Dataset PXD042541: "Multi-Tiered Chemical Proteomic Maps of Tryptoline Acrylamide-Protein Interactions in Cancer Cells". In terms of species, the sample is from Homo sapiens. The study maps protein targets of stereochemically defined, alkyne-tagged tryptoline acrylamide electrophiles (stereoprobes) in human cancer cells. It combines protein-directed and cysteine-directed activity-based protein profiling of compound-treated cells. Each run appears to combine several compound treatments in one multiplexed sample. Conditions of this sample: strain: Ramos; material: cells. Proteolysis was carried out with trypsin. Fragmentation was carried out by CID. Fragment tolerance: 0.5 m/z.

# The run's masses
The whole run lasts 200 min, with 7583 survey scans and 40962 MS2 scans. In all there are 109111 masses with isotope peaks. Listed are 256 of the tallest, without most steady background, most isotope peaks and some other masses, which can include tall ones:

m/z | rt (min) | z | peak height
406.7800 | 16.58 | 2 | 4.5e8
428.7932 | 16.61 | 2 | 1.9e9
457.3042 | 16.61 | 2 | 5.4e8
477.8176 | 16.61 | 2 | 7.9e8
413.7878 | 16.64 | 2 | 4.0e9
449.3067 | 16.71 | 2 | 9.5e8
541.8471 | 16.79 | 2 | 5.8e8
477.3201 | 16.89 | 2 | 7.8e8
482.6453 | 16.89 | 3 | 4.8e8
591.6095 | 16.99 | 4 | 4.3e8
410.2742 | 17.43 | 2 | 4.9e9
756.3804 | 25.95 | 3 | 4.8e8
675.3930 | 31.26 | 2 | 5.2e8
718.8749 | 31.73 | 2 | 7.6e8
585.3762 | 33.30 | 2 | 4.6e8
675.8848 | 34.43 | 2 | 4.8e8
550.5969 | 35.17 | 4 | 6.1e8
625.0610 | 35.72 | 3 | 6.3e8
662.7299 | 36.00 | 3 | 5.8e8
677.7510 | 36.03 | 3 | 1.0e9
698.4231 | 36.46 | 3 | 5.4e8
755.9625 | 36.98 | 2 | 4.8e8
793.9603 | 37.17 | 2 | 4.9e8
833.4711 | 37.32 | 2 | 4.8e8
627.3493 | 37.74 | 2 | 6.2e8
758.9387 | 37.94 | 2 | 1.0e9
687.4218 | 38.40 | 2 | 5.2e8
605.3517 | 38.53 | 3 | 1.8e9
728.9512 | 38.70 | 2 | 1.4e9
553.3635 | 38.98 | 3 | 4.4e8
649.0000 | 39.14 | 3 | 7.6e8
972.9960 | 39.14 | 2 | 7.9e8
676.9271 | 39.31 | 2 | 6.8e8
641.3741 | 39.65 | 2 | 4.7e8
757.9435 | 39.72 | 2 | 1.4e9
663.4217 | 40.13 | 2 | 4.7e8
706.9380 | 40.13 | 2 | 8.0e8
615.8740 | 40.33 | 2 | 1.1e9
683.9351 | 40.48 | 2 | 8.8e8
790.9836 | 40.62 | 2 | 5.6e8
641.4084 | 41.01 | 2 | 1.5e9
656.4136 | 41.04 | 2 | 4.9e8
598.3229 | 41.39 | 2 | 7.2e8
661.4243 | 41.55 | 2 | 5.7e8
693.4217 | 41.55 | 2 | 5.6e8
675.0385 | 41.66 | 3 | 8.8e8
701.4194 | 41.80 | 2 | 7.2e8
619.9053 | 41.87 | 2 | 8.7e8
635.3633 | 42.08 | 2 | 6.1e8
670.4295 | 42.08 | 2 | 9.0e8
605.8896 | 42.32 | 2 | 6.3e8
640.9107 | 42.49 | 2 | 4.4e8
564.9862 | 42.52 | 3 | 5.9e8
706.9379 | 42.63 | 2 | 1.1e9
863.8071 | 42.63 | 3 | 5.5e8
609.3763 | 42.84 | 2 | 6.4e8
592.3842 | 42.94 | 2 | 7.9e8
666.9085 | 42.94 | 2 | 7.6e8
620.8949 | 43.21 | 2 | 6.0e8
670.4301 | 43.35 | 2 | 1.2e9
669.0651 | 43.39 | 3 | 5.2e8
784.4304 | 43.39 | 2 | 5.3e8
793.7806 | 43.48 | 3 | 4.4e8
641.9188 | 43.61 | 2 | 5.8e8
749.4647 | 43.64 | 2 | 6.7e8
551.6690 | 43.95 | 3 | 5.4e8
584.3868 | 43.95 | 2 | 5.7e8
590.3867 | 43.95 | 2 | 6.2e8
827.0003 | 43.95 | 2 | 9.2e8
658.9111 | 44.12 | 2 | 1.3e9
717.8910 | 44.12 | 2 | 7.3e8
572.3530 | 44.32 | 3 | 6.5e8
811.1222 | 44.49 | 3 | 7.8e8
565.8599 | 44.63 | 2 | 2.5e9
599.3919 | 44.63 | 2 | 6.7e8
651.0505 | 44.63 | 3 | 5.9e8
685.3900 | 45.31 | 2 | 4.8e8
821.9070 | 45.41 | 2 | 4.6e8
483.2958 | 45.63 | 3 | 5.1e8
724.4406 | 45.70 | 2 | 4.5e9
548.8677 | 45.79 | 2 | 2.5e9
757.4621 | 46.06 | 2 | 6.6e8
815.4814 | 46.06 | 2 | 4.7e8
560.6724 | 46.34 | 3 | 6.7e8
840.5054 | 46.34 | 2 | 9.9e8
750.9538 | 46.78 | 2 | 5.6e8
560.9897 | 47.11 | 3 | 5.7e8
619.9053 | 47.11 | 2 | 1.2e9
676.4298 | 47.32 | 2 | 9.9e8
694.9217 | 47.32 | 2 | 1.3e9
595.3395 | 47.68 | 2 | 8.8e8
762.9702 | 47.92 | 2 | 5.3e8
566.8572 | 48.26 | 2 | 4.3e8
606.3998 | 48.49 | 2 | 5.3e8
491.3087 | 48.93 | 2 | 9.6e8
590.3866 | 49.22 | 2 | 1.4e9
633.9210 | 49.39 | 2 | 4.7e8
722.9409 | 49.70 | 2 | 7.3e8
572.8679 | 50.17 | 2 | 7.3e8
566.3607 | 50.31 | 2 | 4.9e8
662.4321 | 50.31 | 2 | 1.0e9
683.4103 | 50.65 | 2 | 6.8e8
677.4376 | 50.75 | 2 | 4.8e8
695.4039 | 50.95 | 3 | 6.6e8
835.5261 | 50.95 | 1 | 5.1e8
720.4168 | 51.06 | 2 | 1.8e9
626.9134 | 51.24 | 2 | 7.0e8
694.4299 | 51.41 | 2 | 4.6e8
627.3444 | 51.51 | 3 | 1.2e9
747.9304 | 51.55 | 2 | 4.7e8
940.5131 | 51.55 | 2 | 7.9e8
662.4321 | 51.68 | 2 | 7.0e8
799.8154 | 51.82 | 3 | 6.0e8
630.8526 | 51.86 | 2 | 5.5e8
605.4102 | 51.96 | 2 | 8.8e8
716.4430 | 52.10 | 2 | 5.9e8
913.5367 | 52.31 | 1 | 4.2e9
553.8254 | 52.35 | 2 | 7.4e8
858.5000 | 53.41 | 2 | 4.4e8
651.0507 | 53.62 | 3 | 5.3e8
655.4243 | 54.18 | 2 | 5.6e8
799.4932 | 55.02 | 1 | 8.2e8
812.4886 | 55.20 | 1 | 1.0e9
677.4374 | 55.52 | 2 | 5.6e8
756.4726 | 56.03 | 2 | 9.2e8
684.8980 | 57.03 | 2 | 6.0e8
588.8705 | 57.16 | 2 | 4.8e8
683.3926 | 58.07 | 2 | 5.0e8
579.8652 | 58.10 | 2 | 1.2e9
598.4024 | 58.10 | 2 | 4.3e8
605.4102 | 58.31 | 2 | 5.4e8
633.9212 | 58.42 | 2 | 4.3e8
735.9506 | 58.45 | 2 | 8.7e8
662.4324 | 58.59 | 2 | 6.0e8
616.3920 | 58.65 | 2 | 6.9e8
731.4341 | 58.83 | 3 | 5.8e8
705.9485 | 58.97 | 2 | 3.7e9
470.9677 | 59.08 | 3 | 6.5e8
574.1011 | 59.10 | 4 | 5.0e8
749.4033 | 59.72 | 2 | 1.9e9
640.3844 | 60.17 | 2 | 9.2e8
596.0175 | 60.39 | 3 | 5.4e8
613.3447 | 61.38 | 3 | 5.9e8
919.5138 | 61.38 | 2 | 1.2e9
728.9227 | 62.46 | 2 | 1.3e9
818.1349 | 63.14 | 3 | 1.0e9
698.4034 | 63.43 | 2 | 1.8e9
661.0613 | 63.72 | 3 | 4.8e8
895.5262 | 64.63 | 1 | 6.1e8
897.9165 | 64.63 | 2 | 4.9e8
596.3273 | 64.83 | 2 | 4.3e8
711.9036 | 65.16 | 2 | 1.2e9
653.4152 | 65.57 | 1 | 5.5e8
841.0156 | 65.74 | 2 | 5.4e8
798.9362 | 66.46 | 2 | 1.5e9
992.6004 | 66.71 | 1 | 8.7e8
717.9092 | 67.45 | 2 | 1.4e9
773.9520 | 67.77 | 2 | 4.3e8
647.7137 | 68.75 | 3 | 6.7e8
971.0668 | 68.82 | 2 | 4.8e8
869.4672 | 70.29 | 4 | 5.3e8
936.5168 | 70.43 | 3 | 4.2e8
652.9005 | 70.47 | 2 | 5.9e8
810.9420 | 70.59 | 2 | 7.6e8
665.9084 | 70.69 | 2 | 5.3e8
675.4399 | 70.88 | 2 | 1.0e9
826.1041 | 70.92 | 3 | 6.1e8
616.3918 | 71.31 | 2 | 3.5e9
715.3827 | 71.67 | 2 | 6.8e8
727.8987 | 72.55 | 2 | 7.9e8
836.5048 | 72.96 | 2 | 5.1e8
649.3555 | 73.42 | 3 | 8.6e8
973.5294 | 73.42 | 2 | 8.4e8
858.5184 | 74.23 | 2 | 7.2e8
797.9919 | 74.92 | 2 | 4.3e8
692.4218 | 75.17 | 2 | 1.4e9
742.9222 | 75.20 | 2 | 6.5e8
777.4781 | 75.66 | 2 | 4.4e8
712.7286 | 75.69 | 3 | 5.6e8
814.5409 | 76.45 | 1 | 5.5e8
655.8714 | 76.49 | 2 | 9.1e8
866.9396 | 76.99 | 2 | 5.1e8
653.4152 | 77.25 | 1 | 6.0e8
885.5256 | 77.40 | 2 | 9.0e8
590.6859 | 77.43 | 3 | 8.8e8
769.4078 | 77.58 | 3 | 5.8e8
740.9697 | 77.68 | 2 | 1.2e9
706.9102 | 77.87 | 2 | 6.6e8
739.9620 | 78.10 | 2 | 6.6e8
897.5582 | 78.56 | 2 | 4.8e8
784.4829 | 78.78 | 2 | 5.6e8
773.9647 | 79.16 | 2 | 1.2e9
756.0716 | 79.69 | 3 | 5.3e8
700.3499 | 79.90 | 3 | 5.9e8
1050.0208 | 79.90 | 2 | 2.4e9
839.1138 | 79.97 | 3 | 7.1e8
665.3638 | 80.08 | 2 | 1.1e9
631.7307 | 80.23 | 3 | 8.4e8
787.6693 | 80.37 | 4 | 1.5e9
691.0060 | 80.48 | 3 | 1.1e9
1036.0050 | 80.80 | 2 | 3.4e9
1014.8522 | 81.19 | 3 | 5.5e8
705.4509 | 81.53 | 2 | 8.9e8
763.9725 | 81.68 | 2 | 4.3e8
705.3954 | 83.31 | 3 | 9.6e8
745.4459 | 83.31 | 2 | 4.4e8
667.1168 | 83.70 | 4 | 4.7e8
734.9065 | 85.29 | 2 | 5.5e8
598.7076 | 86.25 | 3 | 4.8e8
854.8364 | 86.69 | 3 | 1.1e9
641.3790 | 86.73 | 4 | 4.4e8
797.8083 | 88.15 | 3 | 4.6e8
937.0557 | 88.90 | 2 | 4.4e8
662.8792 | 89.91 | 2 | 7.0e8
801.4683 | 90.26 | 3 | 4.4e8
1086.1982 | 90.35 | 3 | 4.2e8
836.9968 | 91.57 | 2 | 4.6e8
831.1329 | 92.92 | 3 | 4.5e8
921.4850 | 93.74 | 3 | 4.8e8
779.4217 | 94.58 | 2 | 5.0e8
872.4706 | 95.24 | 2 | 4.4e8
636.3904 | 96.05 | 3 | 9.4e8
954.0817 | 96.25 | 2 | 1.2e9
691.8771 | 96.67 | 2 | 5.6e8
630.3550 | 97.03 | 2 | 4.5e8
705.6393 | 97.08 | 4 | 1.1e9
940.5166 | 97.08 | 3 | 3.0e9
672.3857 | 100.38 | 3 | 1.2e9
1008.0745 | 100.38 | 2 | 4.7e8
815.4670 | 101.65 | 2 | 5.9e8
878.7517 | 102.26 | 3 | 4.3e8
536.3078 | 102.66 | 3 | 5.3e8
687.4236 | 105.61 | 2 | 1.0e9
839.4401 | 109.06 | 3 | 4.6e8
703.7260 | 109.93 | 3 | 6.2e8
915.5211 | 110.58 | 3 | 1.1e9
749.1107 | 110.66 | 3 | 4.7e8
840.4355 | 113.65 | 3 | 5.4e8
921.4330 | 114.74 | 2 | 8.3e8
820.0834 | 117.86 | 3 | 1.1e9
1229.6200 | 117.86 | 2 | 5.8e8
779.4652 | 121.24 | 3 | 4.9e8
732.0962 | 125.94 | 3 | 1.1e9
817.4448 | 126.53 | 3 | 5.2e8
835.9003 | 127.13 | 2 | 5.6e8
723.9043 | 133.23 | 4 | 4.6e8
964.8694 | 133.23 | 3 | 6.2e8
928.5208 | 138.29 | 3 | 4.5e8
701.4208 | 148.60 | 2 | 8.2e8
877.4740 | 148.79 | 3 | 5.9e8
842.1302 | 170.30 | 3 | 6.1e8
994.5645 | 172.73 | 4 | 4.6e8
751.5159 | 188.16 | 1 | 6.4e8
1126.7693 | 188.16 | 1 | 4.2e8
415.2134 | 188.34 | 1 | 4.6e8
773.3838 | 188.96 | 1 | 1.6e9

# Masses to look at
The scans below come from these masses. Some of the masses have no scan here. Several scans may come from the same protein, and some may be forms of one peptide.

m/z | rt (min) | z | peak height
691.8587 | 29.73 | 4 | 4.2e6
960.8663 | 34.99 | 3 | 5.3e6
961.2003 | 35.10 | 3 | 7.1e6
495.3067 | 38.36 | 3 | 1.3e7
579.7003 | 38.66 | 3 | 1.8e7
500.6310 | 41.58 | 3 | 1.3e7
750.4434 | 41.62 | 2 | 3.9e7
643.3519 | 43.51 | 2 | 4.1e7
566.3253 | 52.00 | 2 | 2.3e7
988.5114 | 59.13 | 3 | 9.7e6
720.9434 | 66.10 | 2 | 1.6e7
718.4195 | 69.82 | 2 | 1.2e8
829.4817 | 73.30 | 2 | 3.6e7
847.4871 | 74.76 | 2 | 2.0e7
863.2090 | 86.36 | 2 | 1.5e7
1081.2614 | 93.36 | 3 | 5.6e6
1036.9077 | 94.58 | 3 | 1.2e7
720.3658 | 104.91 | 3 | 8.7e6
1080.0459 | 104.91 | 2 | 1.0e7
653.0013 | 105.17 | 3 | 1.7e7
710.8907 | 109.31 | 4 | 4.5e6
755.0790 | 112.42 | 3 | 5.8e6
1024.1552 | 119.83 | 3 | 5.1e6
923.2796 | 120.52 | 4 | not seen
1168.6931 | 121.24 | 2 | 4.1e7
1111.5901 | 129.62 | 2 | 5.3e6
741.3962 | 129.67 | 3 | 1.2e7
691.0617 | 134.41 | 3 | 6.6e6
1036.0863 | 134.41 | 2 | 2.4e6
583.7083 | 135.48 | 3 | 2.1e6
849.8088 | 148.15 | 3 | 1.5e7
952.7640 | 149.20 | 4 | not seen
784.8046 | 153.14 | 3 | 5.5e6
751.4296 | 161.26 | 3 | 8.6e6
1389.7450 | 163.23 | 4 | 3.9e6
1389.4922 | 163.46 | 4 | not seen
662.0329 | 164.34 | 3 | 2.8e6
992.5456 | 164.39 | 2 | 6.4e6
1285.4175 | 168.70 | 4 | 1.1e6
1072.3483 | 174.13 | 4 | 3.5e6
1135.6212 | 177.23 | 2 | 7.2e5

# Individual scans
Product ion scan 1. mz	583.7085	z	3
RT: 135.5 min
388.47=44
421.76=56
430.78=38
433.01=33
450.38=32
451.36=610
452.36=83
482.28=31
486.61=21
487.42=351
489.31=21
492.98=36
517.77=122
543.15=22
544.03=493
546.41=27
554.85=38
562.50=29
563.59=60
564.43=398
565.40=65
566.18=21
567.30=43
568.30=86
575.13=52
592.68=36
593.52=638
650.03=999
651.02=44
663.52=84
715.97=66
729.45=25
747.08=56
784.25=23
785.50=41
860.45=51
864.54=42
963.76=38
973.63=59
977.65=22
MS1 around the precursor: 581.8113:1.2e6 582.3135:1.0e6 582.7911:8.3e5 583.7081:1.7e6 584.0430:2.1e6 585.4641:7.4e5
Marked peaks: y1 = 451.36 | y2 = 564.43 | y3 = 663.52 | b5 = 860.45 | b5^2+ = 430.78 | b6 = 973.63 | b6^2+ = 487.42 | b7^2+ = 544.03 | b8^2+ = 593.52 | b9^2+ = 650.03 | b4-H2O = 729.45 | y1 iso1 = 452.36 | y2 iso1 = 565.40
Peptide call: [+304.2071]-EEPSLLLVLK[+304.2071] [high]
Protein: Inositol hexakisphosphate and diphosphoinositol-pentakisphosphate kinase 2 (PPIP5K2, O43314)

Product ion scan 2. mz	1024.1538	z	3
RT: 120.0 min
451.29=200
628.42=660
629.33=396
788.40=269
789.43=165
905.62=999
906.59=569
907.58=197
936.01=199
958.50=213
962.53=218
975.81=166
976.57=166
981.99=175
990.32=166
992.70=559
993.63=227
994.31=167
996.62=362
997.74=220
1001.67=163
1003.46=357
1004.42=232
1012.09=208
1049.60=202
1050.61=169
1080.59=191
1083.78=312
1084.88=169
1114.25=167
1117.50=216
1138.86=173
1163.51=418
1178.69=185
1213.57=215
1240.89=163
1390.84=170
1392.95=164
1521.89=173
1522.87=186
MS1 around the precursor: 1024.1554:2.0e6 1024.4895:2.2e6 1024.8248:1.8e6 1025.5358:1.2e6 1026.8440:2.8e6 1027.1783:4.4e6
Marked peaks: y5 = 628.42 | y6 = 788.40 | y8 = 962.53 | y9 = 1049.60 | y21^2+ = 1083.78 | b6 = 905.62 | b7 = 992.70 | b11 = 1390.84 | b12 = 1521.89 | y6 iso1 = 789.43 | b6 iso1 = 906.59 | b7 iso1 = 993.63 | y9 iso1 = 1050.61 | b12 iso1 = 1522.87
Peptide call: [+304.2071]-GMEGLISPTEAMGNSNGASSSC[+57.0215]PGWLR [fairly high]
Protein: Serine/threonine-protein kinase Nek9 (NEK9, Q8TD19)

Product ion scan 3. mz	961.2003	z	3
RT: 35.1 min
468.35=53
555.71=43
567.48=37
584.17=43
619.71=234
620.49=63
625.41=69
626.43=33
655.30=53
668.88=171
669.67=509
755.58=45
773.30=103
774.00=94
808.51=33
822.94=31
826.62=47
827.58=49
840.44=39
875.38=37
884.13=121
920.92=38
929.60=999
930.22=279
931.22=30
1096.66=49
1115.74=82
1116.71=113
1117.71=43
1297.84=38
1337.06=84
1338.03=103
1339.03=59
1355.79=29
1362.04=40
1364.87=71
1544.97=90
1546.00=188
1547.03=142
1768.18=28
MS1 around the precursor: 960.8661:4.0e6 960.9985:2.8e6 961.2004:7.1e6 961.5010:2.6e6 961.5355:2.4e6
Marked peaks: y7 = 827.58 | y13 = 1355.79 | b1 = 468.35 | b14 = 1768.18 | b22^2+ = 1297.84 | y10-H2O = 1096.66 | y13-H2O^2+ = 669.67 | b14-H2O^2+ = 875.38
Peptide call: [+304.2071]-YASTFTINNPLGLASAEQQGLILR [medium]

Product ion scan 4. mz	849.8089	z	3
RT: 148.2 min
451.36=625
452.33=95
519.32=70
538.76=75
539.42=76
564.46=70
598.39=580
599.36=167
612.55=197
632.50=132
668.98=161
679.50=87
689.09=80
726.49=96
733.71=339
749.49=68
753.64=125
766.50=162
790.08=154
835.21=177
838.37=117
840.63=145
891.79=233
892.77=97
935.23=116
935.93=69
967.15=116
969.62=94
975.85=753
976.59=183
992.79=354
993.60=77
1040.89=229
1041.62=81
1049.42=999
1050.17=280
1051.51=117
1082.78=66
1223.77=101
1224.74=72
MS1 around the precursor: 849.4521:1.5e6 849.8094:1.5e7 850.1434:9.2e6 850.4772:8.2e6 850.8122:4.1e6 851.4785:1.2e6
Marked peaks: y1 = 451.36 | y2 = 598.39 | y3 = 726.49 | y4 = 840.63 | y5 = 969.62 | y6 = 1082.78 | b2 = 519.32 | b3 = 632.50 | b8^2+ = 538.76 | b9 = 1223.77 | b9^2+ = 612.55 | b10^2+ = 668.98 | b11^2+ = 733.71 | b12^2+ = 790.08 | b15^2+ = 975.85 | b16^2+ = 1049.42 | y1 iso1 = 452.33 | y2 iso1 = 599.36 | b9 iso1 = 1224.74
Peptide call: [+304.2071]-TILSGDQGFLELENQFK[+304.2071] [high]
Protein: E3 SUMO-protein ligase ZNF451 (ZNF451, Q9Y4E5)

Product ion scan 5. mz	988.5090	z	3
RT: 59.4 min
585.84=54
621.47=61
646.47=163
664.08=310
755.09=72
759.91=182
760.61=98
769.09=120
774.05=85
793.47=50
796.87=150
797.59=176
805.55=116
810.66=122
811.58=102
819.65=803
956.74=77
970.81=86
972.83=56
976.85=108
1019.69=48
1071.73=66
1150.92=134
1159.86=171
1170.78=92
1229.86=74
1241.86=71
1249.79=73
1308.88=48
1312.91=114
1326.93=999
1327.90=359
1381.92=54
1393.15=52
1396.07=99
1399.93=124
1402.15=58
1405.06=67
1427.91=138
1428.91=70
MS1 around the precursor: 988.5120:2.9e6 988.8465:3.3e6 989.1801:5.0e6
Marked peaks: y6 = 646.47 | y10 = 1019.69 | y12 = 1229.86 | y13 = 1326.93 | y13^2+ = 664.08 | y14 = 1427.91 | y24^3+ = 805.55 | b8 = 1071.73 | b9 = 1170.78 | b10 = 1241.86 | b10^2+ = 621.47 | b11 = 1312.91 | b12 = 1399.93 | b13^2+ = 769.09 | b14^2+ = 819.65 | b21^2+ = 1159.86 | y13-H2O = 1308.88 | y15-H2O^2+ = 774.05 | b12-H2O = 1381.92 | b14-H2O^2+ = 810.66 | b21-H2O^2+ = 1150.92 | y13 iso1 = 1327.90 | y14 iso1 = 1428.91
Peptide call: [+304.2071]-GSTSSSPYVAASHTPPINGSDSILGTR [fairly high]
Protein: Transcription factor 12 (TCF12, Q99081)

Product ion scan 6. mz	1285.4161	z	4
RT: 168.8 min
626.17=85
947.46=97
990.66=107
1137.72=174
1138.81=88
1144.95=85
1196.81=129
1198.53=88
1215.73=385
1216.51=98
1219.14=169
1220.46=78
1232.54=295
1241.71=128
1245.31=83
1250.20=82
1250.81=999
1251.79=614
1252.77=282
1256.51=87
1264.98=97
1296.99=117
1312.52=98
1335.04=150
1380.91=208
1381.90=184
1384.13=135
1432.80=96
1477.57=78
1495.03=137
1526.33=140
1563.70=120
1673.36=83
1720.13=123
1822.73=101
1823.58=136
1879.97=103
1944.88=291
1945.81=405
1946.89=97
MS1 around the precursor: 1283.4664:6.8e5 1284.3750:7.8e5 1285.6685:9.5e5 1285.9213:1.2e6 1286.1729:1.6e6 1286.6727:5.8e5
Marked peaks: none made
Peptide call: unassigned

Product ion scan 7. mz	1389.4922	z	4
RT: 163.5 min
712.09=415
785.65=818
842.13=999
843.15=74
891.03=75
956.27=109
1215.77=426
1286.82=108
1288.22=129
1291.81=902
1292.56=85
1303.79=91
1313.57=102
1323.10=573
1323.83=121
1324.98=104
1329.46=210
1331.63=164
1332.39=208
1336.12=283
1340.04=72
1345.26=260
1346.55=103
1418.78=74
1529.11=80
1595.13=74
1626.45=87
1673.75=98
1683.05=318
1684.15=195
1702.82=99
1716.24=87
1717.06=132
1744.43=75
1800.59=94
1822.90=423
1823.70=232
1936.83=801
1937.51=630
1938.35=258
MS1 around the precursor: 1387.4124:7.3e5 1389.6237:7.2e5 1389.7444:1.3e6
Marked peaks: y17^2+ = 1288.22 | y25^2+ = 1673.75 | y26^2+ = 1717.06 | y28^2+ = 1822.90 | y28^3+ = 1215.77 | y30^2+ = 1936.83 | y30^3+ = 1291.81 | y31^3+ = 1329.46 | b7^2+ = 712.09 | b8^2+ = 785.65 | b9 = 1683.05 | b9^2+ = 842.13 | b11^2+ = 956.27 | b19^2+ = 1346.55 | b9 iso1 = 1684.15
Peptide call: [+304.2071]-K[+304.2071]ELENAEFIPMPDSPSPLSAAFSESEK[+304.2071]DTLPYEELQ[+0.9840]GLK[+304.2071] [very low]
Protein: Serine/threonine-protein kinase Nek9 (NEK9, Q8TD19), if the peptide is right

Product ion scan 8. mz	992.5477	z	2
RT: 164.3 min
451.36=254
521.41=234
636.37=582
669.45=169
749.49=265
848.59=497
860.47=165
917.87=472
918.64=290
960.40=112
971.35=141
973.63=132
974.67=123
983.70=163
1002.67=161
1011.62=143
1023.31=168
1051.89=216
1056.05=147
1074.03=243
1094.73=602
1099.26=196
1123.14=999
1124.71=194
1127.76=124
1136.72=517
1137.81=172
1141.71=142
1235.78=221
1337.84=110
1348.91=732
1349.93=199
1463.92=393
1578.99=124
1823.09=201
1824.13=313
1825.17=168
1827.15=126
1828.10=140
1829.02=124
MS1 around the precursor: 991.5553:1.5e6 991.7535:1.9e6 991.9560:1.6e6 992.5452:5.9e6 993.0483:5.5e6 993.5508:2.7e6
Marked peaks: y7 = 860.47 | y8 = 973.63 | y9 = 1136.72 | y10 = 1235.78 | y11 = 1348.91 | y12 = 1463.92 | y13 = 1578.99 | b2 = 521.41 | b3 = 636.37 | b4 = 749.49 | b5 = 848.59 | b6 = 1011.62 | b7 = 1124.71 | b9 = 1337.84 | y9 iso1 = 1137.81 | y11 iso1 = 1349.93
Peptide call: [+304.2071]-TDDLVYLNVMELVR [high]
Protein: Protein-tyrosine kinase 2-beta (PTK2B, Q14289)

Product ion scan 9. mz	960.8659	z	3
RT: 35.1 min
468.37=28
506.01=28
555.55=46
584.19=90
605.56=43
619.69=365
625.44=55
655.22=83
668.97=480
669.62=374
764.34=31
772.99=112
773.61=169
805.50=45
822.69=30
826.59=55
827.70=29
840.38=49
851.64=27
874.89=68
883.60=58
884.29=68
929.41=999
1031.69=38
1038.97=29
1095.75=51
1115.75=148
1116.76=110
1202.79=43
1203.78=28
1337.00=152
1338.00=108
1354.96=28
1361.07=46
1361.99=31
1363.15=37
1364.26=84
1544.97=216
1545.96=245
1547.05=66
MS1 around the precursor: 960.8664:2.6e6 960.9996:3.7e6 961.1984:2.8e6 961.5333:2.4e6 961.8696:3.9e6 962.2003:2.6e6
Marked peaks: y9 = 805.50 | y13 = 1115.75 | y14 = 1202.79 | y16 = 1361.07 | y18 = 1544.97 | y18^2+ = 772.99 | y19^2+ = 822.69 | b4^2+ = 506.01 | b5^2+ = 555.55 | b6^2+ = 584.19 | b7^2+ = 619.69 | b8 = 1337.00 | b8^2+ = 668.97 | b12^2+ = 840.38 | b13^2+ = 883.60 | b17^2+ = 1038.97 | b13-H2O^2+ = 874.89 | y13 iso1 = 1116.76 | y14 iso1 = 1203.78 | b8 iso1 = 1338.00 | y16 iso1 = 1361.99 | y18 iso1 = 1545.96
Peptide call: [+304.2071]-EK[+304.2071]GSVGAVPSGTSPGGVATTAAAGSR [fairly high]
Protein: NF-X1-type zinc finger protein NFXL1 (NFXL1, Q6ZNB6)

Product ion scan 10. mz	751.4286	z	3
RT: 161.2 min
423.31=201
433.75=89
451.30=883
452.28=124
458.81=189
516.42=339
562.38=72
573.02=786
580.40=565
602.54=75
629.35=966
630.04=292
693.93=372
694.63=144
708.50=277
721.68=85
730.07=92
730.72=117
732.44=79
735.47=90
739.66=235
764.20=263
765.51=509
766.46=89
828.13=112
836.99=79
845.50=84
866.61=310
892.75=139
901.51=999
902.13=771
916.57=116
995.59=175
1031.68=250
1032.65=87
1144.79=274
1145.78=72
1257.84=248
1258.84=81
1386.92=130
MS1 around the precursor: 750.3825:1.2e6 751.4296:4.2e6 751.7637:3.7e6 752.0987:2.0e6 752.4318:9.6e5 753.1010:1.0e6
Marked peaks: y1 = 451.30 | y2 = 580.40 | y3 = 708.50 | y4 = 765.51 | y5 = 866.61 | y5^2+ = 433.75 | y6 = 995.59 | b4 = 732.44 | b5 = 845.50 | b5^2+ = 423.31 | b6 = 916.57 | b6^2+ = 458.81 | b7 = 1031.68 | b7^2+ = 516.42 | b8 = 1144.79 | b8^2+ = 573.02 | b9 = 1257.84 | b9^2+ = 629.35 | b10 = 1386.92 | b10^2+ = 693.93 | b13^2+ = 836.99 | b14^2+ = 901.51 | y2-H2O = 562.38 | y8-H2O^2+ = 602.54 | b11-H2O^2+ = 735.47 | b12-H2O^2+ = 764.20 | b13-H2O^2+ = 828.13 | b14-H2O^2+ = 892.75 | y1 iso1 = 452.28 | y4 iso1 = 766.46 | b7 iso1 = 1032.65 | b8 iso1 = 1145.78 | b9 iso1 = 1258.84
Peptide call: [+304.2071]-ALQDLADLLETGQEK[+304.2071] [high]
Protein: Nesprin-1 (SYNE1, Q8NF91)

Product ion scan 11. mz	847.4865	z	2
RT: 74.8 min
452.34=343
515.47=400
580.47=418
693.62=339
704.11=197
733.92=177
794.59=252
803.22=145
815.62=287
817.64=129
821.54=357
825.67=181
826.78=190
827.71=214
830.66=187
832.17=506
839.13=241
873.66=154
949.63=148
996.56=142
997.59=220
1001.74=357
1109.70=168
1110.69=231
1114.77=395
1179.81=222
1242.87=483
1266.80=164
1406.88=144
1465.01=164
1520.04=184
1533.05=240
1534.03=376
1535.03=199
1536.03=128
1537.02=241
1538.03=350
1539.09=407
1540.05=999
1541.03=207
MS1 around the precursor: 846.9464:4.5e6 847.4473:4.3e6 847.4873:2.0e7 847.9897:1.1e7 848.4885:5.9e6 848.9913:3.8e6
Marked peaks: y4 = 515.47 | y7 = 873.66 | y8 = 1001.74 | y9 = 1114.77 | y10 = 1242.87 | b1 = 452.34 | b2 = 580.47 | b3 = 693.62 | b4 = 821.54 | b5 = 949.63 | b7 = 1179.81 | b9 = 1406.88 | b10 = 1520.04
Peptide call: [+304.2071]-FQIQQTENIIR [high]
Protein: Nesprin-1 (SYNE1, Q8NF91)

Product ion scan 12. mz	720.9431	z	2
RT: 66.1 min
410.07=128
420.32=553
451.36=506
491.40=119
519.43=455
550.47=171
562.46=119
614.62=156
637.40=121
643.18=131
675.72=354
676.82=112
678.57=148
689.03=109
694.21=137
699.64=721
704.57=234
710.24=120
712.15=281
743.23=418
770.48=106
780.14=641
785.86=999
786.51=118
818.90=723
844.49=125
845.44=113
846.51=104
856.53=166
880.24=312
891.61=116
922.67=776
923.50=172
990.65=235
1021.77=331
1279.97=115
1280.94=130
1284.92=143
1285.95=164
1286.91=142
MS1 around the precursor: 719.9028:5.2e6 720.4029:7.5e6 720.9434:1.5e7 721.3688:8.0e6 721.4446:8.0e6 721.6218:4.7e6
Marked peaks: y1 = 451.36 | y2 = 550.47 | y3 = 678.57 | y5 = 922.67 | y6 = 1021.77 | b1 = 420.32 | b2 = 519.43 | b5 = 891.61 | b6 = 990.65 | a2 = 491.40 | precursor-H2O^2+ = 712.15 | y5 iso1 = 923.50
Peptide call: [+304.2071]-DVPFQVK[+304.2071] [fairly high]
Protein: E3 SUMO-protein ligase ZNF451 (ZNF451, Q9Y4E5)

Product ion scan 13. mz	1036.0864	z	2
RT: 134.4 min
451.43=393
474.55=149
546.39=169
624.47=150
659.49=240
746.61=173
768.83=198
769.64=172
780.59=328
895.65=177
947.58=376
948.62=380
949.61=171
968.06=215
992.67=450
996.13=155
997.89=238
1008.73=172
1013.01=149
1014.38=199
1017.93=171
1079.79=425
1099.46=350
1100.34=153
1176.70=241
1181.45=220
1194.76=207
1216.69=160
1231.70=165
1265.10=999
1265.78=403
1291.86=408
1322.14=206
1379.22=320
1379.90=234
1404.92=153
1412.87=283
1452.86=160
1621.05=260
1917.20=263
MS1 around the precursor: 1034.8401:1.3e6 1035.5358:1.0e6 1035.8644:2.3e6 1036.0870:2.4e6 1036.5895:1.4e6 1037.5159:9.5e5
Marked peaks: y1 = 451.43 | y4 = 780.59 | y5 = 895.65 | y6 = 1008.73 | y7 = 1079.79 | y8 = 1194.76 | y10 = 1412.87 | b3 = 546.39 | b4 = 659.49 | b5 = 746.61 | b7 = 992.67 | b9 = 1176.70 | b10 = 1291.86 | b11 = 1404.92 | b13 or y12-H2O = 1621.05
Peptide call: [+304.2071]-GALLSMDALDLTDK[+304.2071] [high]
Protein: Apoptosis-associated speck-like protein containing a CARD (PYCARD, Q9ULZ3)

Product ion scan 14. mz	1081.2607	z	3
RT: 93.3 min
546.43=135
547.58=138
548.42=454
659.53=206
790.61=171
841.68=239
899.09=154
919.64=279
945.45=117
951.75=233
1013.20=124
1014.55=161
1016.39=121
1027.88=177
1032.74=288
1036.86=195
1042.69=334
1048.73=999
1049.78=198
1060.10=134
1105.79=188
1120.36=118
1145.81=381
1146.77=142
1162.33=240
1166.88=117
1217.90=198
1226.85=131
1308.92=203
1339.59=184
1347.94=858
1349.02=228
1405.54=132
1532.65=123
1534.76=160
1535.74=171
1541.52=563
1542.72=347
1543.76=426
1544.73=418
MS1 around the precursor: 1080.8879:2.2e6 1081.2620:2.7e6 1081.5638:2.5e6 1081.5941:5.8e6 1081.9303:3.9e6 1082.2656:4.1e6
Marked peaks: y2 = 548.42 | y9^2+ = 841.68 | y10^2+ = 899.09 | y12^2+ = 1013.20 | y14^2+ = 1105.79 | y15^2+ = 1162.33 | y16^2+ = 1226.85 | y19^2+ = 1405.54 | b2 = 546.43 | b3 = 659.53 | b4 = 790.61 | b5 = 919.64 | b6 = 1032.74 | b14^2+ = 945.45 | b18^2+ = 1347.94 | b8 or y16-H2O^2+ = 1217.90
Peptide call: [+304.2071]-QLLMELGQNNDSEIEENK[+304.2071]PK[+304.2071] [high]
Protein: Inositol hexakisphosphate and diphosphoinositol-pentakisphosphate kinase 2 (PPIP5K2, O43314)

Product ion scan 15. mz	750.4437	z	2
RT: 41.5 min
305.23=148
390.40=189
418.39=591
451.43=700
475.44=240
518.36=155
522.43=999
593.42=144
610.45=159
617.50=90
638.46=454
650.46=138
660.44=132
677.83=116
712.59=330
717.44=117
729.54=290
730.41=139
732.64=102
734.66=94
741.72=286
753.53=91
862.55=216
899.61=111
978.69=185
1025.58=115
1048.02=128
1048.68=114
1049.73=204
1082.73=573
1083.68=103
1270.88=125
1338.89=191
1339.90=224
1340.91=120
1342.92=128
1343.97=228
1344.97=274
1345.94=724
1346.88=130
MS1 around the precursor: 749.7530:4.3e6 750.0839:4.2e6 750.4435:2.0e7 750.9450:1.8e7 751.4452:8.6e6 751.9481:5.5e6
Marked peaks: y1 = 451.43 | y2 = 522.43 | y3 = 650.46 | y5 = 862.55 | y6 = 1025.58 | y7 = 1082.73 | b1 = 418.39 | b2 = 475.44 | b3 = 638.46 | b4 = 753.53 | b6 = 978.69 | b7 = 1049.73 | y4-H2O = 729.54 | a1 = 390.40 | a3 = 610.45 | precursor-H2O^2+ = 741.72 | y4-H2O iso1 = 730.41 | y7 iso1 = 1083.68
Peptide call: [+304.2071]-LGYDPQAK[+304.2071] [high]
Protein: WD repeat-containing protein 46 (WDR46, O15213)

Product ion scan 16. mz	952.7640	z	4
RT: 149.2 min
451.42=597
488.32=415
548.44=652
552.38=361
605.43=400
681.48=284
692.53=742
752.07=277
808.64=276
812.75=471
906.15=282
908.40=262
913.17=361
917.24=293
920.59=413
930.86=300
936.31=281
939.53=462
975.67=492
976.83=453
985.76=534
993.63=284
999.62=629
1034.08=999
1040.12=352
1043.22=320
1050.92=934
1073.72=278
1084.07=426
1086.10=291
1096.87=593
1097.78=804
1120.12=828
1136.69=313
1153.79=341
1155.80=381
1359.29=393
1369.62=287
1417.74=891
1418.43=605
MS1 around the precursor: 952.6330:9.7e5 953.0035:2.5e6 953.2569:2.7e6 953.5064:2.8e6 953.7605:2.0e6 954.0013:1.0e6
Marked peaks: y1 = 451.42 | y2 = 552.38 | y3 = 681.48 | y4 = 812.75 | y7^2+ = 752.07 | y8^2+ = 808.64 | b7 = 1073.72 | b14^2+ = 939.53 | b16^2+ = 1096.87 | b18^2+ = 1369.62
Peptide call: [+304.2071]-GLEVEQLSTTC[+57.0215]QNLQWLK[+304.2071]EEMETK[+304.2071] via the M+1 peak [fairly high]
Protein: Myomegalin (PDE4DIP, Q5VU43)

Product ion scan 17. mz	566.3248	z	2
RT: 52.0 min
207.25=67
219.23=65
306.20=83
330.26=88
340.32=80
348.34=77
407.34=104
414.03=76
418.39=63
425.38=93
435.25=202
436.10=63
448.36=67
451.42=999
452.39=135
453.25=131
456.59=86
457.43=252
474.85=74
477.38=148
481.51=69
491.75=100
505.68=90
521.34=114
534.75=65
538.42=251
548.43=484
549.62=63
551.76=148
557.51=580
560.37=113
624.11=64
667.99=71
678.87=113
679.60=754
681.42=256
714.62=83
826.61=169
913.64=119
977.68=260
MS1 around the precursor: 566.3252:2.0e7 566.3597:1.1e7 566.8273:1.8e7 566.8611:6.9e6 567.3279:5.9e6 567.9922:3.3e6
Marked peaks: none made
Peptide call: no peptide assigned

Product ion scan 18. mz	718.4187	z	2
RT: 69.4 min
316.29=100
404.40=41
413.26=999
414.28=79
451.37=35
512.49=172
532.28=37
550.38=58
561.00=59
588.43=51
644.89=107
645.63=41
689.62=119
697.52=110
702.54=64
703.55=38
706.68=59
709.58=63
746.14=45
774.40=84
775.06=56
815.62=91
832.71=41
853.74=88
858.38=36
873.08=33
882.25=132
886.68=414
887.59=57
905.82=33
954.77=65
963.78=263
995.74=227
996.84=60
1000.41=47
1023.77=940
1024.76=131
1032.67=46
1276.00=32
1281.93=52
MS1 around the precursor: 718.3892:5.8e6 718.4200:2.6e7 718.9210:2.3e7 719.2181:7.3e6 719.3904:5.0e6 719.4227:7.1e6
Marked peaks: y3 = 316.29 | y4 = 413.26 | y5 = 550.38 | y10 = 1032.67 | b1 = 404.40 | b3 = 588.43 | b4 = 702.54 | b5 = 815.62 | b6 = 886.68 | b7 = 1023.77 | b7^2+ = 512.49 | b8^2+ = 561.00 | b10^2+ = 644.89 | y5-H2O = 532.28 | y9-H2O^2+ = 451.37 | a7 = 995.74 | precursor-H2O^2+ = 709.58 | y4 iso1 = 414.28 | b4 iso1 = 703.55 | b6 iso1 = 887.59 | b7 iso1 = 1024.76
Peptide call: [+304.2071]-VLANLAHPPAE [high]
Protein: Protein-tyrosine kinase 2-beta (PTK2B, Q14289)

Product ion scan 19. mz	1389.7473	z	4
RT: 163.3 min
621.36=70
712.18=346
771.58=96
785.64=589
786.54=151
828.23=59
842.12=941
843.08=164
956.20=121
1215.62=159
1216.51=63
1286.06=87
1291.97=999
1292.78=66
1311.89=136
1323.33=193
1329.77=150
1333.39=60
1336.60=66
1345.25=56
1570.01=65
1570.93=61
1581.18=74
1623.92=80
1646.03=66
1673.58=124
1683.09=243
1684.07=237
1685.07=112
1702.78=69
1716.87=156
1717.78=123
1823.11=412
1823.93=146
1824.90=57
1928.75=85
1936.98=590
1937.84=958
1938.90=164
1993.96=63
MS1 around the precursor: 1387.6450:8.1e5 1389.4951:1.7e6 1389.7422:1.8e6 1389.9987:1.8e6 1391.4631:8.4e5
Marked peaks: y3 = 621.36 | y23^2+ = 1581.18 | y25^2+ = 1673.58 | y26^2+ = 1716.87 | y28^2+ = 1823.11 | y28^3+ = 1215.62 | y30^2+ = 1936.98 | y30^3+ = 1291.97 | y31^2+ = 1993.96 | y31^3+ = 1329.77 | b7^2+ = 712.18 | b8 = 1570.01 | b8^2+ = 785.64 | b9 = 1683.09 | b9^2+ = 842.12 | b11^2+ = 956.20 | y30-H2O^3+ or y30-NH3^3+ = 1286.06 | b8 iso1 = 1570.93 | b9 iso1 = 1684.07
Peptide call: [+304.2071]-K[+304.2071]ELENAEFIPMPDSPSPLSAAFSESEK[+304.2071]DTLPYEELQ[+0.9840]GLK[+304.2071] via the M+1 peak [low] or [+304.2071]-K[+304.2071]ELENAEFIPMPDSPSPLSAAFSESEK[+304.2071]DTLPYEELQGLK[+304.2071] via the M+2 peak [very low]
The extra dalton could be deamidation or an isotope peak.
Protein: Serine/threonine-protein kinase Nek9 (NEK9, Q8TD19), if the peptide is right

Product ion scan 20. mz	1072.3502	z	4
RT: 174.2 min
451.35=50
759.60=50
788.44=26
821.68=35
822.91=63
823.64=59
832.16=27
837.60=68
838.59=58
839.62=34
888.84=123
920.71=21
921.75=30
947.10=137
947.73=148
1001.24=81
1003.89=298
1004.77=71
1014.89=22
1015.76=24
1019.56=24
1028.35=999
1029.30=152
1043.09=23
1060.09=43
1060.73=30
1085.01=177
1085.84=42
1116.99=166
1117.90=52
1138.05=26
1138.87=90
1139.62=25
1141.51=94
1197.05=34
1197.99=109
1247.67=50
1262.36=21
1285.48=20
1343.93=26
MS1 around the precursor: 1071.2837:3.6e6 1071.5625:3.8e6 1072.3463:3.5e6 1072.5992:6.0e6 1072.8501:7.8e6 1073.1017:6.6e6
Marked peaks: y1 = 451.35 | y14^2+ = 1085.01 | y15^2+ = 1141.51 | y16^2+ = 1197.99 | b4 = 759.60 | b6 = 1019.56 | b14^2+ = 947.10 | b15^2+ = 1003.89 | b16^2+ = 1060.09 | b17^2+ = 1116.99 | y22^3+ or y13^2+ = 1028.35
Peptide call: [+304.2071]-VLELPYQGEELSMVILLPDDIEDESTGLK[+304.2071]K[+304.2071] [fairly high]
Protein: Leukocyte elastase inhibitor (SERPINB1, P30740)

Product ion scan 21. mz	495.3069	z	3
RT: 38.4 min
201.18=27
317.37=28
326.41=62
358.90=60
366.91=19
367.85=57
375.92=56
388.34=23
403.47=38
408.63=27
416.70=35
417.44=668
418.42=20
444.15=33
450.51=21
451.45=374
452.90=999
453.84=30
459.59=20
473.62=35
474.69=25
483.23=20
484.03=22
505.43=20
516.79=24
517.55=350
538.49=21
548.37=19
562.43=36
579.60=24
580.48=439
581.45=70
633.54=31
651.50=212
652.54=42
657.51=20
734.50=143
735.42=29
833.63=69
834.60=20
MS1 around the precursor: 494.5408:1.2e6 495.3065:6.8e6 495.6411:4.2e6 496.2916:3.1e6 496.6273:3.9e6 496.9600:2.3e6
Marked peaks: y1 = 451.45 | y2 = 580.48 | y3 = 651.50 | y3^2+ = 326.41 | y4^2+ = 375.92 | b2 = 505.43 | b4 = 734.50 | b5 = 833.63 | b5^2+ = 417.44 | b6^2+ = 452.90 | b7^2+ = 517.55 | y2-H2O = 562.43 | y3-H2O = 633.54 | y2 iso1 = 581.45 | y3 iso1 = 652.54 | b4 iso1 = 735.42 | b5 iso1 = 834.60
Peptide call: [+304.2071]-SITQVAEK[+304.2071] [high]
Protein: E3 SUMO-protein ligase ZNF451 (ZNF451, Q9Y4E5)

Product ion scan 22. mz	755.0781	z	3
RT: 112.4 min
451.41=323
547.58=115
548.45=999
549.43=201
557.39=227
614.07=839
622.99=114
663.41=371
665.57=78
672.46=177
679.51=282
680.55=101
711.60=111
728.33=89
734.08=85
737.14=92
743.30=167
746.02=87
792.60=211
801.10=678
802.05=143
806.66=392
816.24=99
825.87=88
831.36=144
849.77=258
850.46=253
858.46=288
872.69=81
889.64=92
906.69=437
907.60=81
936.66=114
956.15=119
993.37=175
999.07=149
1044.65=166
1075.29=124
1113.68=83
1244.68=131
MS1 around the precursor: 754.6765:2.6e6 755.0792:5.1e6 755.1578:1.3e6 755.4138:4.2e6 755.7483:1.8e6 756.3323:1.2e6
Marked peaks: y1 = 451.41 | y2 = 548.45 | y3 = 663.41 | y4 = 792.60 | y5 = 906.69 | b6 = 1044.65 | b8 = 1244.68 | b8^2+ = 622.99 | b9^2+ = 679.51 | b11^2+ = 801.10 | b7-H2O^2+ = 557.39 | b8-H2O^2+ = 614.07 | b4 or b12^2+ = 858.46 | y2 iso1 = 549.43 | y5 iso1 = 907.60
Peptide call: [+304.2071]-YNEFSVSLLNEDPK[+304.2071] [high]
Protein: HEAT repeat-containing protein 1 (HEATR1, Q9H583)

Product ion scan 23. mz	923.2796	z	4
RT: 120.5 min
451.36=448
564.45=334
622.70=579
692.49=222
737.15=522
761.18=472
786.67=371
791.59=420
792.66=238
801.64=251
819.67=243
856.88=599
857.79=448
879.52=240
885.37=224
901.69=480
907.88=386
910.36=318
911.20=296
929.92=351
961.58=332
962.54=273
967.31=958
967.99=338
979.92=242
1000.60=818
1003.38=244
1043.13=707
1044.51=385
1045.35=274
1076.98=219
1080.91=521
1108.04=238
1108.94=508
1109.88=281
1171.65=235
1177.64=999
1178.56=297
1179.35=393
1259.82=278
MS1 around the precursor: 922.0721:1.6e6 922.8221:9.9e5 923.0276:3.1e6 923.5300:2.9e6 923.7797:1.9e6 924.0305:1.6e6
Marked peaks: y1 = 451.36 | y2 = 564.45 | y3 = 692.49 | y4 = 791.59 | y6 = 961.58 | y7 = 1076.98 | y12^2+ = 1003.38 | b8^2+ = 622.70 | b11^2+ = 737.15 | b12^2+ = 786.67 | b15^3+ = 761.18 | b19^3+ = 910.36 | y4 iso1 = 792.66
Peptide call: [+304.2071]-IRPTVQEDGGDVIYK[+304.2071]GFEDGIVQLK[+304.2071] via the M+1 peak [fairly high]
Protein: NFU1 iron-sulfur cluster scaffold homolog, mitochondrial (NFU1, Q9UMS0)

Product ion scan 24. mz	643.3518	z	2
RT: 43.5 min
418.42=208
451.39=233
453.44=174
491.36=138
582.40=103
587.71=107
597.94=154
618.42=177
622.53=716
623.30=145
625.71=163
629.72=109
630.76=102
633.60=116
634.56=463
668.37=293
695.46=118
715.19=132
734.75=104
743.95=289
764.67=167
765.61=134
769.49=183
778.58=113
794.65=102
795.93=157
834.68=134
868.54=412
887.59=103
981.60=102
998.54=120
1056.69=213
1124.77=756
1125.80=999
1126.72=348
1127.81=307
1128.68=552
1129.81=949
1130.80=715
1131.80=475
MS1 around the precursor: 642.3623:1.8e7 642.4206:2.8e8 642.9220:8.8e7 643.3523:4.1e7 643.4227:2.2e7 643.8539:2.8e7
Marked peaks: y5 = 668.37 | y7 = 868.54 | b1 = 418.42 | b3 = 618.42 | b4 = 778.58 | b6 = 998.54 | y4-NH3 = 491.36 | precursor-H2O^2+ = 634.56
Peptide call: [+304.2071]-LAEC[+57.0215]YGLR [fairly high]
Protein: Protein-tyrosine kinase 2-beta (PTK2B, Q14289)

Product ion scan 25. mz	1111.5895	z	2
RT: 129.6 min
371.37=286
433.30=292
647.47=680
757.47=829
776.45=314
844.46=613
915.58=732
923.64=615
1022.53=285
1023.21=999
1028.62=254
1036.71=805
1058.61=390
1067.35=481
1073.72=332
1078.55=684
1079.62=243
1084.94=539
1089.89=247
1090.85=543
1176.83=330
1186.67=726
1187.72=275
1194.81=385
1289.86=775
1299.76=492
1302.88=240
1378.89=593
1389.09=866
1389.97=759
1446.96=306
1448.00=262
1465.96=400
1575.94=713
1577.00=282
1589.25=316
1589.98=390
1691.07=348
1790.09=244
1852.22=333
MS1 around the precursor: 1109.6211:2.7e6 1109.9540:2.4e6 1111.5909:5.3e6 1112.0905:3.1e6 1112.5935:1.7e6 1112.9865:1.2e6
Marked peaks: y3 = 371.37 | y7 = 757.47 | y8 = 844.46 | y9 = 915.58 | y10 = 1028.62 | y12 = 1186.67 | y13 = 1299.76 | y14 = 1446.96 | y15 = 1575.94 | y16 = 1691.07 | y17 = 1790.09 | b1 = 433.30 | b3 = 647.47 | b4 = 776.45 | b5 = 923.64 | b6 = 1036.71 | b8 = 1194.81 | b10 = 1378.89 | b11 = 1465.96 | b7-H2O = 1089.89 | b8-H2O = 1176.83 | b9-H2O = 1289.86 | y12 iso1 = 1187.72 | y14 iso1 = 1448.00 | y15 iso1 = 1577.00
Peptide call: [+304.2071]-QVDEFLASIASPSSDVPR [high]
Protein: Inositol hexakisphosphate and diphosphoinositol-pentakisphosphate kinase 2 (PPIP5K2, O43314)

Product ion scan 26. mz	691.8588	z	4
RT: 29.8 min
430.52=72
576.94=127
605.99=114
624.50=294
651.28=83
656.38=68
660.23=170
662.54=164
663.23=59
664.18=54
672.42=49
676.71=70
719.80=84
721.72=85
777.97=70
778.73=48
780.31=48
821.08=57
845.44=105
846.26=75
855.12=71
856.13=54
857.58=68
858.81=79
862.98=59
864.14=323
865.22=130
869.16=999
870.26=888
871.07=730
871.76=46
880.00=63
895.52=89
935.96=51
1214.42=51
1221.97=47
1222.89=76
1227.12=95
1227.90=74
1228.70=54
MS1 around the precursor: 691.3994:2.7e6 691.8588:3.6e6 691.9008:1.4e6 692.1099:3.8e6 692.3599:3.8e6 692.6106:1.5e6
Marked peaks: y4 = 430.52 | y11^2+ = 605.99 | y13^2+ = 719.80 | y14^2+ = 935.96 | y14^3+ = 624.50 | b3 = 651.28 | b4 = 780.31 | b5 = 895.52 | b7^2+ = 721.72 | b8^2+ = 777.97 | b18^3+ = 864.14 | y12^2+ or y15^3+ = 662.54
Peptide call: [+304.2071]-GC[+57.0215]EEDK[+304.2071]NLPSGYGYRPASR [high]
Protein: Inositol hexakisphosphate and diphosphoinositol-pentakisphosphate kinase 2 (PPIP5K2, O43314)

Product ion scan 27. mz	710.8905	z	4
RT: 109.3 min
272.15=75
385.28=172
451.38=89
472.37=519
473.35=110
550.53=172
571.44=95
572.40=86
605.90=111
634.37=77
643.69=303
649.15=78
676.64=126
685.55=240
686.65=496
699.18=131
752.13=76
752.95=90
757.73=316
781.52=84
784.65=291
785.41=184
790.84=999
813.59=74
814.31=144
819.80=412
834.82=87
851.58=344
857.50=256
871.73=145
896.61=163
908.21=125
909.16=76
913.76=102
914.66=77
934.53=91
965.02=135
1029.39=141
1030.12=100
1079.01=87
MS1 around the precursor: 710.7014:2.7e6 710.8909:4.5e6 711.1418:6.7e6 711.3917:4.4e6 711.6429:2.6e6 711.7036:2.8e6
Marked peaks: y2 = 272.15 | y3 = 385.28 | y4 = 472.37 | y5 = 571.44 | y6 = 685.55 | y7 = 784.65 | y8 = 913.76 | y15^2+ = 871.73 | b6^2+ = 550.53 | b11^2+ = 834.82 | b12^2+ = 908.21 | b12^3+ = 605.90 | b13^2+ = 965.02 | b13^3+ = 643.69 | b14^2+ = 1029.39 | b14^3+ = 686.65 | b16^3+ = 757.73 | b17^3+ = 790.84 | b18^3+ = 819.80 | b19^3+ = 857.50 | y8-NH3 = 896.61 | b15^2+ or y16-H2O^2+ = 1079.01 | y4 iso1 = 473.35
Peptide call: LHEWTK[+304.2071]PENLDFIEVNVSLPR [high]
Protein: Leukocyte elastase inhibitor (SERPINB1, P30740)

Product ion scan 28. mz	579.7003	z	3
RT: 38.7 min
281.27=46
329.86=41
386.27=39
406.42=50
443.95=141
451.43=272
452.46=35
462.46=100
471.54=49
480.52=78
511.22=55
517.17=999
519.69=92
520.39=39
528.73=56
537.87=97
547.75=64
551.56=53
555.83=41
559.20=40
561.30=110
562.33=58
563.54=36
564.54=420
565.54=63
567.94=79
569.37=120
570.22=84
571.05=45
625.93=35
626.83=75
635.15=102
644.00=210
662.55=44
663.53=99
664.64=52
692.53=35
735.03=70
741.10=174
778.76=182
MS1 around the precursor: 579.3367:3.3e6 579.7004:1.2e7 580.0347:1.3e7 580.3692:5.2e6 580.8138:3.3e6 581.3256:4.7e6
Marked peaks: y1 = 451.43 | y2 = 564.54 | y3 = 663.53 | y4 = 778.76 | y6^2+ = 662.55 | y8^3+ = 517.17 | b6^2+ = 480.52 | b7^2+ = 537.87 | b9^2+ = 644.00 | b9-H2O^2+ = 635.15 | y1 iso1 = 452.46 | y2 iso1 = 565.54 | y3 iso1 = 664.64
Peptide call: STPQK[+304.2071]LDVIK[+304.2071] [high]
Protein: Serine/threonine-protein kinase Nek9 (NEK9, Q8TD19)

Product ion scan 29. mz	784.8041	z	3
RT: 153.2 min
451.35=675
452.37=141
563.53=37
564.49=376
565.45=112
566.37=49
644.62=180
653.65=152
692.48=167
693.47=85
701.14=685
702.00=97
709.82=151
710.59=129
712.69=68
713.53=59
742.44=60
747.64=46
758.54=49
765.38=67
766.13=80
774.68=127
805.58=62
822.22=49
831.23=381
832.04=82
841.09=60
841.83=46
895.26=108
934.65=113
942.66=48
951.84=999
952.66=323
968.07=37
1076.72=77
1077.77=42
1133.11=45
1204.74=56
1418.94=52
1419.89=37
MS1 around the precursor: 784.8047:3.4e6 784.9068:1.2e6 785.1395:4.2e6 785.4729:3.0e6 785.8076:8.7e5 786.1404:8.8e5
Marked peaks: y1 = 451.35 | y2 = 564.49 | y3 = 692.48 | y4 = 805.58 | y5 = 934.65 | y14^2+ = 968.07 | b4 = 747.64 | b7 = 1076.72 | b8 = 1204.74 | b9^2+ = 653.65 | b10 = 1418.94 | b10^2+ = 709.82 | b11^2+ = 774.68 | b12^2+ = 831.23 | b14^2+ = 951.84 | b9-H2O^2+ = 644.62 | b10-H2O^2+ = 701.14 | b11-H2O^2+ = 765.38 | b12-H2O^2+ = 822.22 | b14-H2O^2+ = 942.66 | b13^2+ or y13-NH3^2+ = 895.26 | y1 iso1 = 452.37 | y2 iso1 = 565.45 | y3 iso1 = 693.47 | b7 iso1 = 1077.77 | b10 iso1 = 1419.89
Peptide call: [+304.2071]-LELSTDIQTIELQIK[+304.2071] [high]
Protein: Nesprin-1 (SYNE1, Q8NF91)

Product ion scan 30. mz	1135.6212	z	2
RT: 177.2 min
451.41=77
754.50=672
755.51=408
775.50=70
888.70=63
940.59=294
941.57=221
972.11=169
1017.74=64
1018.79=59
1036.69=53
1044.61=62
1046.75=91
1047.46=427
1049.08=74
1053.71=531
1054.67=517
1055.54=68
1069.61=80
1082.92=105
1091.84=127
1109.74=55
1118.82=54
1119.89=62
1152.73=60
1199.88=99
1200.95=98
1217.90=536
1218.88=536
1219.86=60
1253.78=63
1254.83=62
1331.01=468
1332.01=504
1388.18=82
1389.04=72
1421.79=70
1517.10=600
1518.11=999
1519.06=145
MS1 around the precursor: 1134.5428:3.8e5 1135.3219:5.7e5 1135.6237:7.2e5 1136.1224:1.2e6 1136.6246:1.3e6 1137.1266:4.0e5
Marked peaks: y6 = 754.50 | y8 = 940.59 | y9 = 1053.71 | y10 = 1152.73 | y11 = 1253.78 | b4 = 775.50 | b5 = 888.70 | b6 = 1017.74 | b7 = 1118.82 | b8 = 1217.90 | b9 = 1331.01 | b11 = 1517.10 | y9-NH3 = 1036.69 | b8-H2O = 1199.88 | y6 iso1 = 755.51 | y8 iso1 = 941.57 | y11 iso1 = 1254.83
Peptide call: [+304.2071]-TIQQLETVLGEPLQSYF [high]
Protein: HEAT repeat-containing protein 1 (HEATR1, Q9H583)

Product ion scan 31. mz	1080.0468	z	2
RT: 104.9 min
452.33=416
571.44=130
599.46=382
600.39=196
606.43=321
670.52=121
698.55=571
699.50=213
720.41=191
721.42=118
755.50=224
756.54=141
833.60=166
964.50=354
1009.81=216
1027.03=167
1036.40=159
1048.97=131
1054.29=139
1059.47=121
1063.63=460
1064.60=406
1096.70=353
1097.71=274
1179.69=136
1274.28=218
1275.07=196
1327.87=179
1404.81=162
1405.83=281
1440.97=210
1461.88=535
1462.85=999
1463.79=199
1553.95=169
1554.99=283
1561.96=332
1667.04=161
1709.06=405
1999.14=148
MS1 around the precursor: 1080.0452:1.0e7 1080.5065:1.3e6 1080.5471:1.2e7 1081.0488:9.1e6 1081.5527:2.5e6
Marked peaks: y3 = 452.33 | y5 = 606.43 | y6 = 720.41 | y7 = 833.60 | y9 = 1063.63 | y12 = 1404.81 | y13 = 1461.88 | b2 = 599.46 | b3 = 698.55 | b4 = 755.50 | b7 = 1096.70 | b11 = 1553.95 | b8-H2O = 1179.69 | a2 = 571.44 | a3 = 670.52 | b2 iso1 = 600.39 | b3 iso1 = 699.50 | y6 iso1 = 721.42 | b4 iso1 = 756.54 | b7 iso1 = 1097.71
Peptide call: [+304.2071]-FFVGPEDTEINPGNYR [high]
Protein: Inositol hexakisphosphate and diphosphoinositol-pentakisphosphate kinase 2 (PPIP5K2, O43314)

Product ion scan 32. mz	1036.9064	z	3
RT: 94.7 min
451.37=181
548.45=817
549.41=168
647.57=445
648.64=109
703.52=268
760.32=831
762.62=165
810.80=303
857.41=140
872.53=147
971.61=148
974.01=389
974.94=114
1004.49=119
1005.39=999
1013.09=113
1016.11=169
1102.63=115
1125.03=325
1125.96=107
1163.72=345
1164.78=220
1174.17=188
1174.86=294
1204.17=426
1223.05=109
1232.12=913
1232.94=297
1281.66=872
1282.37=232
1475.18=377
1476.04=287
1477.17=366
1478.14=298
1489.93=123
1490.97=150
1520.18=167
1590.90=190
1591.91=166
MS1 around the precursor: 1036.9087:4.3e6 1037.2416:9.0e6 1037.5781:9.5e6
Marked peaks: y1 = 451.37 | y2 = 548.45 | y3 = 647.57 | y4 = 762.62 | y8^2+ = 760.32 | y9^2+ = 810.80 | y11^2+ = 974.01 | b4 = 703.52 | b8 = 1163.72 | b10 = 1489.93 | b11 = 1590.90 | b14^2+ = 1125.03 | b15^2+ = 1174.17 | b16^2+ = 1232.12 | b17^2+ = 1281.66 | y2 iso1 = 549.41 | y3 iso1 = 648.64 | b8 iso1 = 1164.78 | b11 iso1 = 1591.91
Peptide call: [+304.2071]-LGLDSEEDYYTPQK[+304.2071]VDVPK[+304.2071] [high]
Protein: Serine/threonine-protein kinase Nek9 (NEK9, Q8TD19)

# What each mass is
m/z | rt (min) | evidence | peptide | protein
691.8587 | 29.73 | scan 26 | [+304.2071]-GC[+57.0215]EEDK[+304.2071]NLPSGYGYRPASR | PPIP5K2
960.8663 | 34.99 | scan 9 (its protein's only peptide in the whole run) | [+304.2071]-EK[+304.2071]GSVGAVPSGTSPGGVATTAAAGSR | NFXL1 (rests on one peptide)
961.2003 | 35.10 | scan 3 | [+304.2071]-YASTFTINNPLGLASAEQQGLILR (uncertain) | -
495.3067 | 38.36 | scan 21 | [+304.2071]-SITQVAEK[+304.2071] | ZNF451
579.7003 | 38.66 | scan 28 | STPQK[+304.2071]LDVIK[+304.2071] | NEK9
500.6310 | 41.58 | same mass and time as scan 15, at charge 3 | [+304.2071]-LGYDPQAK[+304.2071] | WDR46
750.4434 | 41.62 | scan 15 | [+304.2071]-LGYDPQAK[+304.2071] | WDR46
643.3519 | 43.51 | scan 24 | [+304.2071]-LAEC[+57.0215]YGLR | PTK2B
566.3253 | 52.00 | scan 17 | no label | -
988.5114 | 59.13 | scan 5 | [+304.2071]-GSTSSSPYVAASHTPPINGSDSILGTR | TCF12
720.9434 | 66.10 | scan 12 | [+304.2071]-DVPFQVK[+304.2071] | ZNF451
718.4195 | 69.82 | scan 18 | [+304.2071]-VLANLAHPPAE | PTK2B
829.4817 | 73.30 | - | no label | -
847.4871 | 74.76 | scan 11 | [+304.2071]-FQIQQTENIIR | SYNE1
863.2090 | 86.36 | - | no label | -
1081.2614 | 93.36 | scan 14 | [+304.2071]-QLLMELGQNNDSEIEENK[+304.2071]PK[+304.2071] | PPIP5K2
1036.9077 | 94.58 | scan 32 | [+304.2071]-LGLDSEEDYYTPQK[+304.2071]VDVPK[+304.2071] | NEK9
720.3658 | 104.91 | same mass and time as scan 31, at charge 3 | [+304.2071]-FFVGPEDTEINPGNYR | PPIP5K2
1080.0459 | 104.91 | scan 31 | [+304.2071]-FFVGPEDTEINPGNYR | PPIP5K2
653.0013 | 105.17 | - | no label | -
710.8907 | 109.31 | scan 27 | LHEWTK[+304.2071]PENLDFIEVNVSLPR | SERPINB1
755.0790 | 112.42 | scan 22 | [+304.2071]-YNEFSVSLLNEDPK[+304.2071] | HEATR1
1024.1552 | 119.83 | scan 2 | [+304.2071]-GMEGLISPTEAMGNSNGASSSC[+57.0215]PGWLR | NEK9
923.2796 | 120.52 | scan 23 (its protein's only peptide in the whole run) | [+304.2071]-IRPTVQEDGGDVIYK[+304.2071]GFEDGIVQLK[+304.2071] via the M+1 peak | NFU1 (rests on one peptide)
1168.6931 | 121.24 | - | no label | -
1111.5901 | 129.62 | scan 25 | [+304.2071]-QVDEFLASIASPSSDVPR | PPIP5K2
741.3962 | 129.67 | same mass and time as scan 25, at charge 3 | [+304.2071]-QVDEFLASIASPSSDVPR | PPIP5K2
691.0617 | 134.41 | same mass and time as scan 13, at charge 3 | [+304.2071]-GALLSMDALDLTDK[+304.2071] | PYCARD
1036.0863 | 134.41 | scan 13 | [+304.2071]-GALLSMDALDLTDK[+304.2071] | PYCARD
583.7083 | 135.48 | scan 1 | [+304.2071]-EEPSLLLVLK[+304.2071] | PPIP5K2
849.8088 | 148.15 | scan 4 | [+304.2071]-TILSGDQGFLELENQFK[+304.2071] | ZNF451
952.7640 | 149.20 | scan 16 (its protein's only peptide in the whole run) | [+304.2071]-GLEVEQLSTTC[+57.0215]QNLQWLK[+304.2071]EEMETK[+304.2071] via the M+1 peak | PDE4DIP (rests on one peptide)
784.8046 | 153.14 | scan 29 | [+304.2071]-LELSTDIQTIELQIK[+304.2071] | SYNE1
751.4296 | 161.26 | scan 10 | [+304.2071]-ALQDLADLLETGQEK[+304.2071] | SYNE1
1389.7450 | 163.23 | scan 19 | [+304.2071]-K[+304.2071]ELENAEFIPMPDSPSPLSAAFSESEK[+304.2071]DTLPYEELQ[+0.9840]GLK[+304.2071] via the M+1 peak (only a guess) | NEK9, if the peptide is right
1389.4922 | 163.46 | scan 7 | [+304.2071]-K[+304.2071]ELENAEFIPMPDSPSPLSAAFSESEK[+304.2071]DTLPYEELQ[+0.9840]GLK[+304.2071] (only a guess) | NEK9, if the peptide is right
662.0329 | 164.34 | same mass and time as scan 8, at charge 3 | [+304.2071]-TDDLVYLNVMELVR | PTK2B
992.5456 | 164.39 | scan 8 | [+304.2071]-TDDLVYLNVMELVR | PTK2B
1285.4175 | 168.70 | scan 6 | no label | -
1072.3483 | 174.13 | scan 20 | [+304.2071]-VLELPYQGEELSMVILLPDDIEDESTGLK[+304.2071]K[+304.2071] | SERPINB1
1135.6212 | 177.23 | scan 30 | [+304.2071]-TIQQLETVLGEPLQSYF | HEATR1

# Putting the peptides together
- Scans 1, 14, 25, 26 and 31: 5 peptides of Inositol hexakisphosphate and diphosphoinositol-pentakisphosphate kinase 2 (PPIP5K2, O43314). These scans cover residues 7-22, 439-458, 501-510, 899-917 and 1142-1159 of its 1243 residues.
- Scans 2, 28 and 32: 3 peptides of Serine/threonine-protein kinase Nek9 (NEK9, Q8TD19). These scans cover residues 357-366, 512-530 and 787-813 of its 979 residues. Scans 7 and 19 may belong here too.
- Scans 4, 12 and 21: 3 peptides of E3 SUMO-protein ligase ZNF451 (ZNF451, Q9Y4E5). These scans cover residues 310-316, 350-357 and 976-992 of its 1061 residues.
- Scans 8, 18 and 24: 3 peptides of Protein-tyrosine kinase 2-beta (PTK2B, Q14289). These scans cover residues 86-93, 876-889 and 999-1009 of its 1009 residues.
- Scans 10, 11 and 29: 3 peptides of Nesprin-1 (SYNE1, Q8NF91). These scans cover residues 6594-6608, 8347-8357 and 8469-8483 of its 8797 residues.
- Scans 20 and 27: 2 peptides of Leukocyte elastase inhibitor (SERPINB1, P30740). These scans cover residues 216-245 and 255-275 of its 379 residues.
- Scans 22 and 30: 2 peptides of HEAT repeat-containing protein 1 (HEATR1, Q9H583). These scans cover residues 1067-1080 and 2128-2144 of its 2144 residues.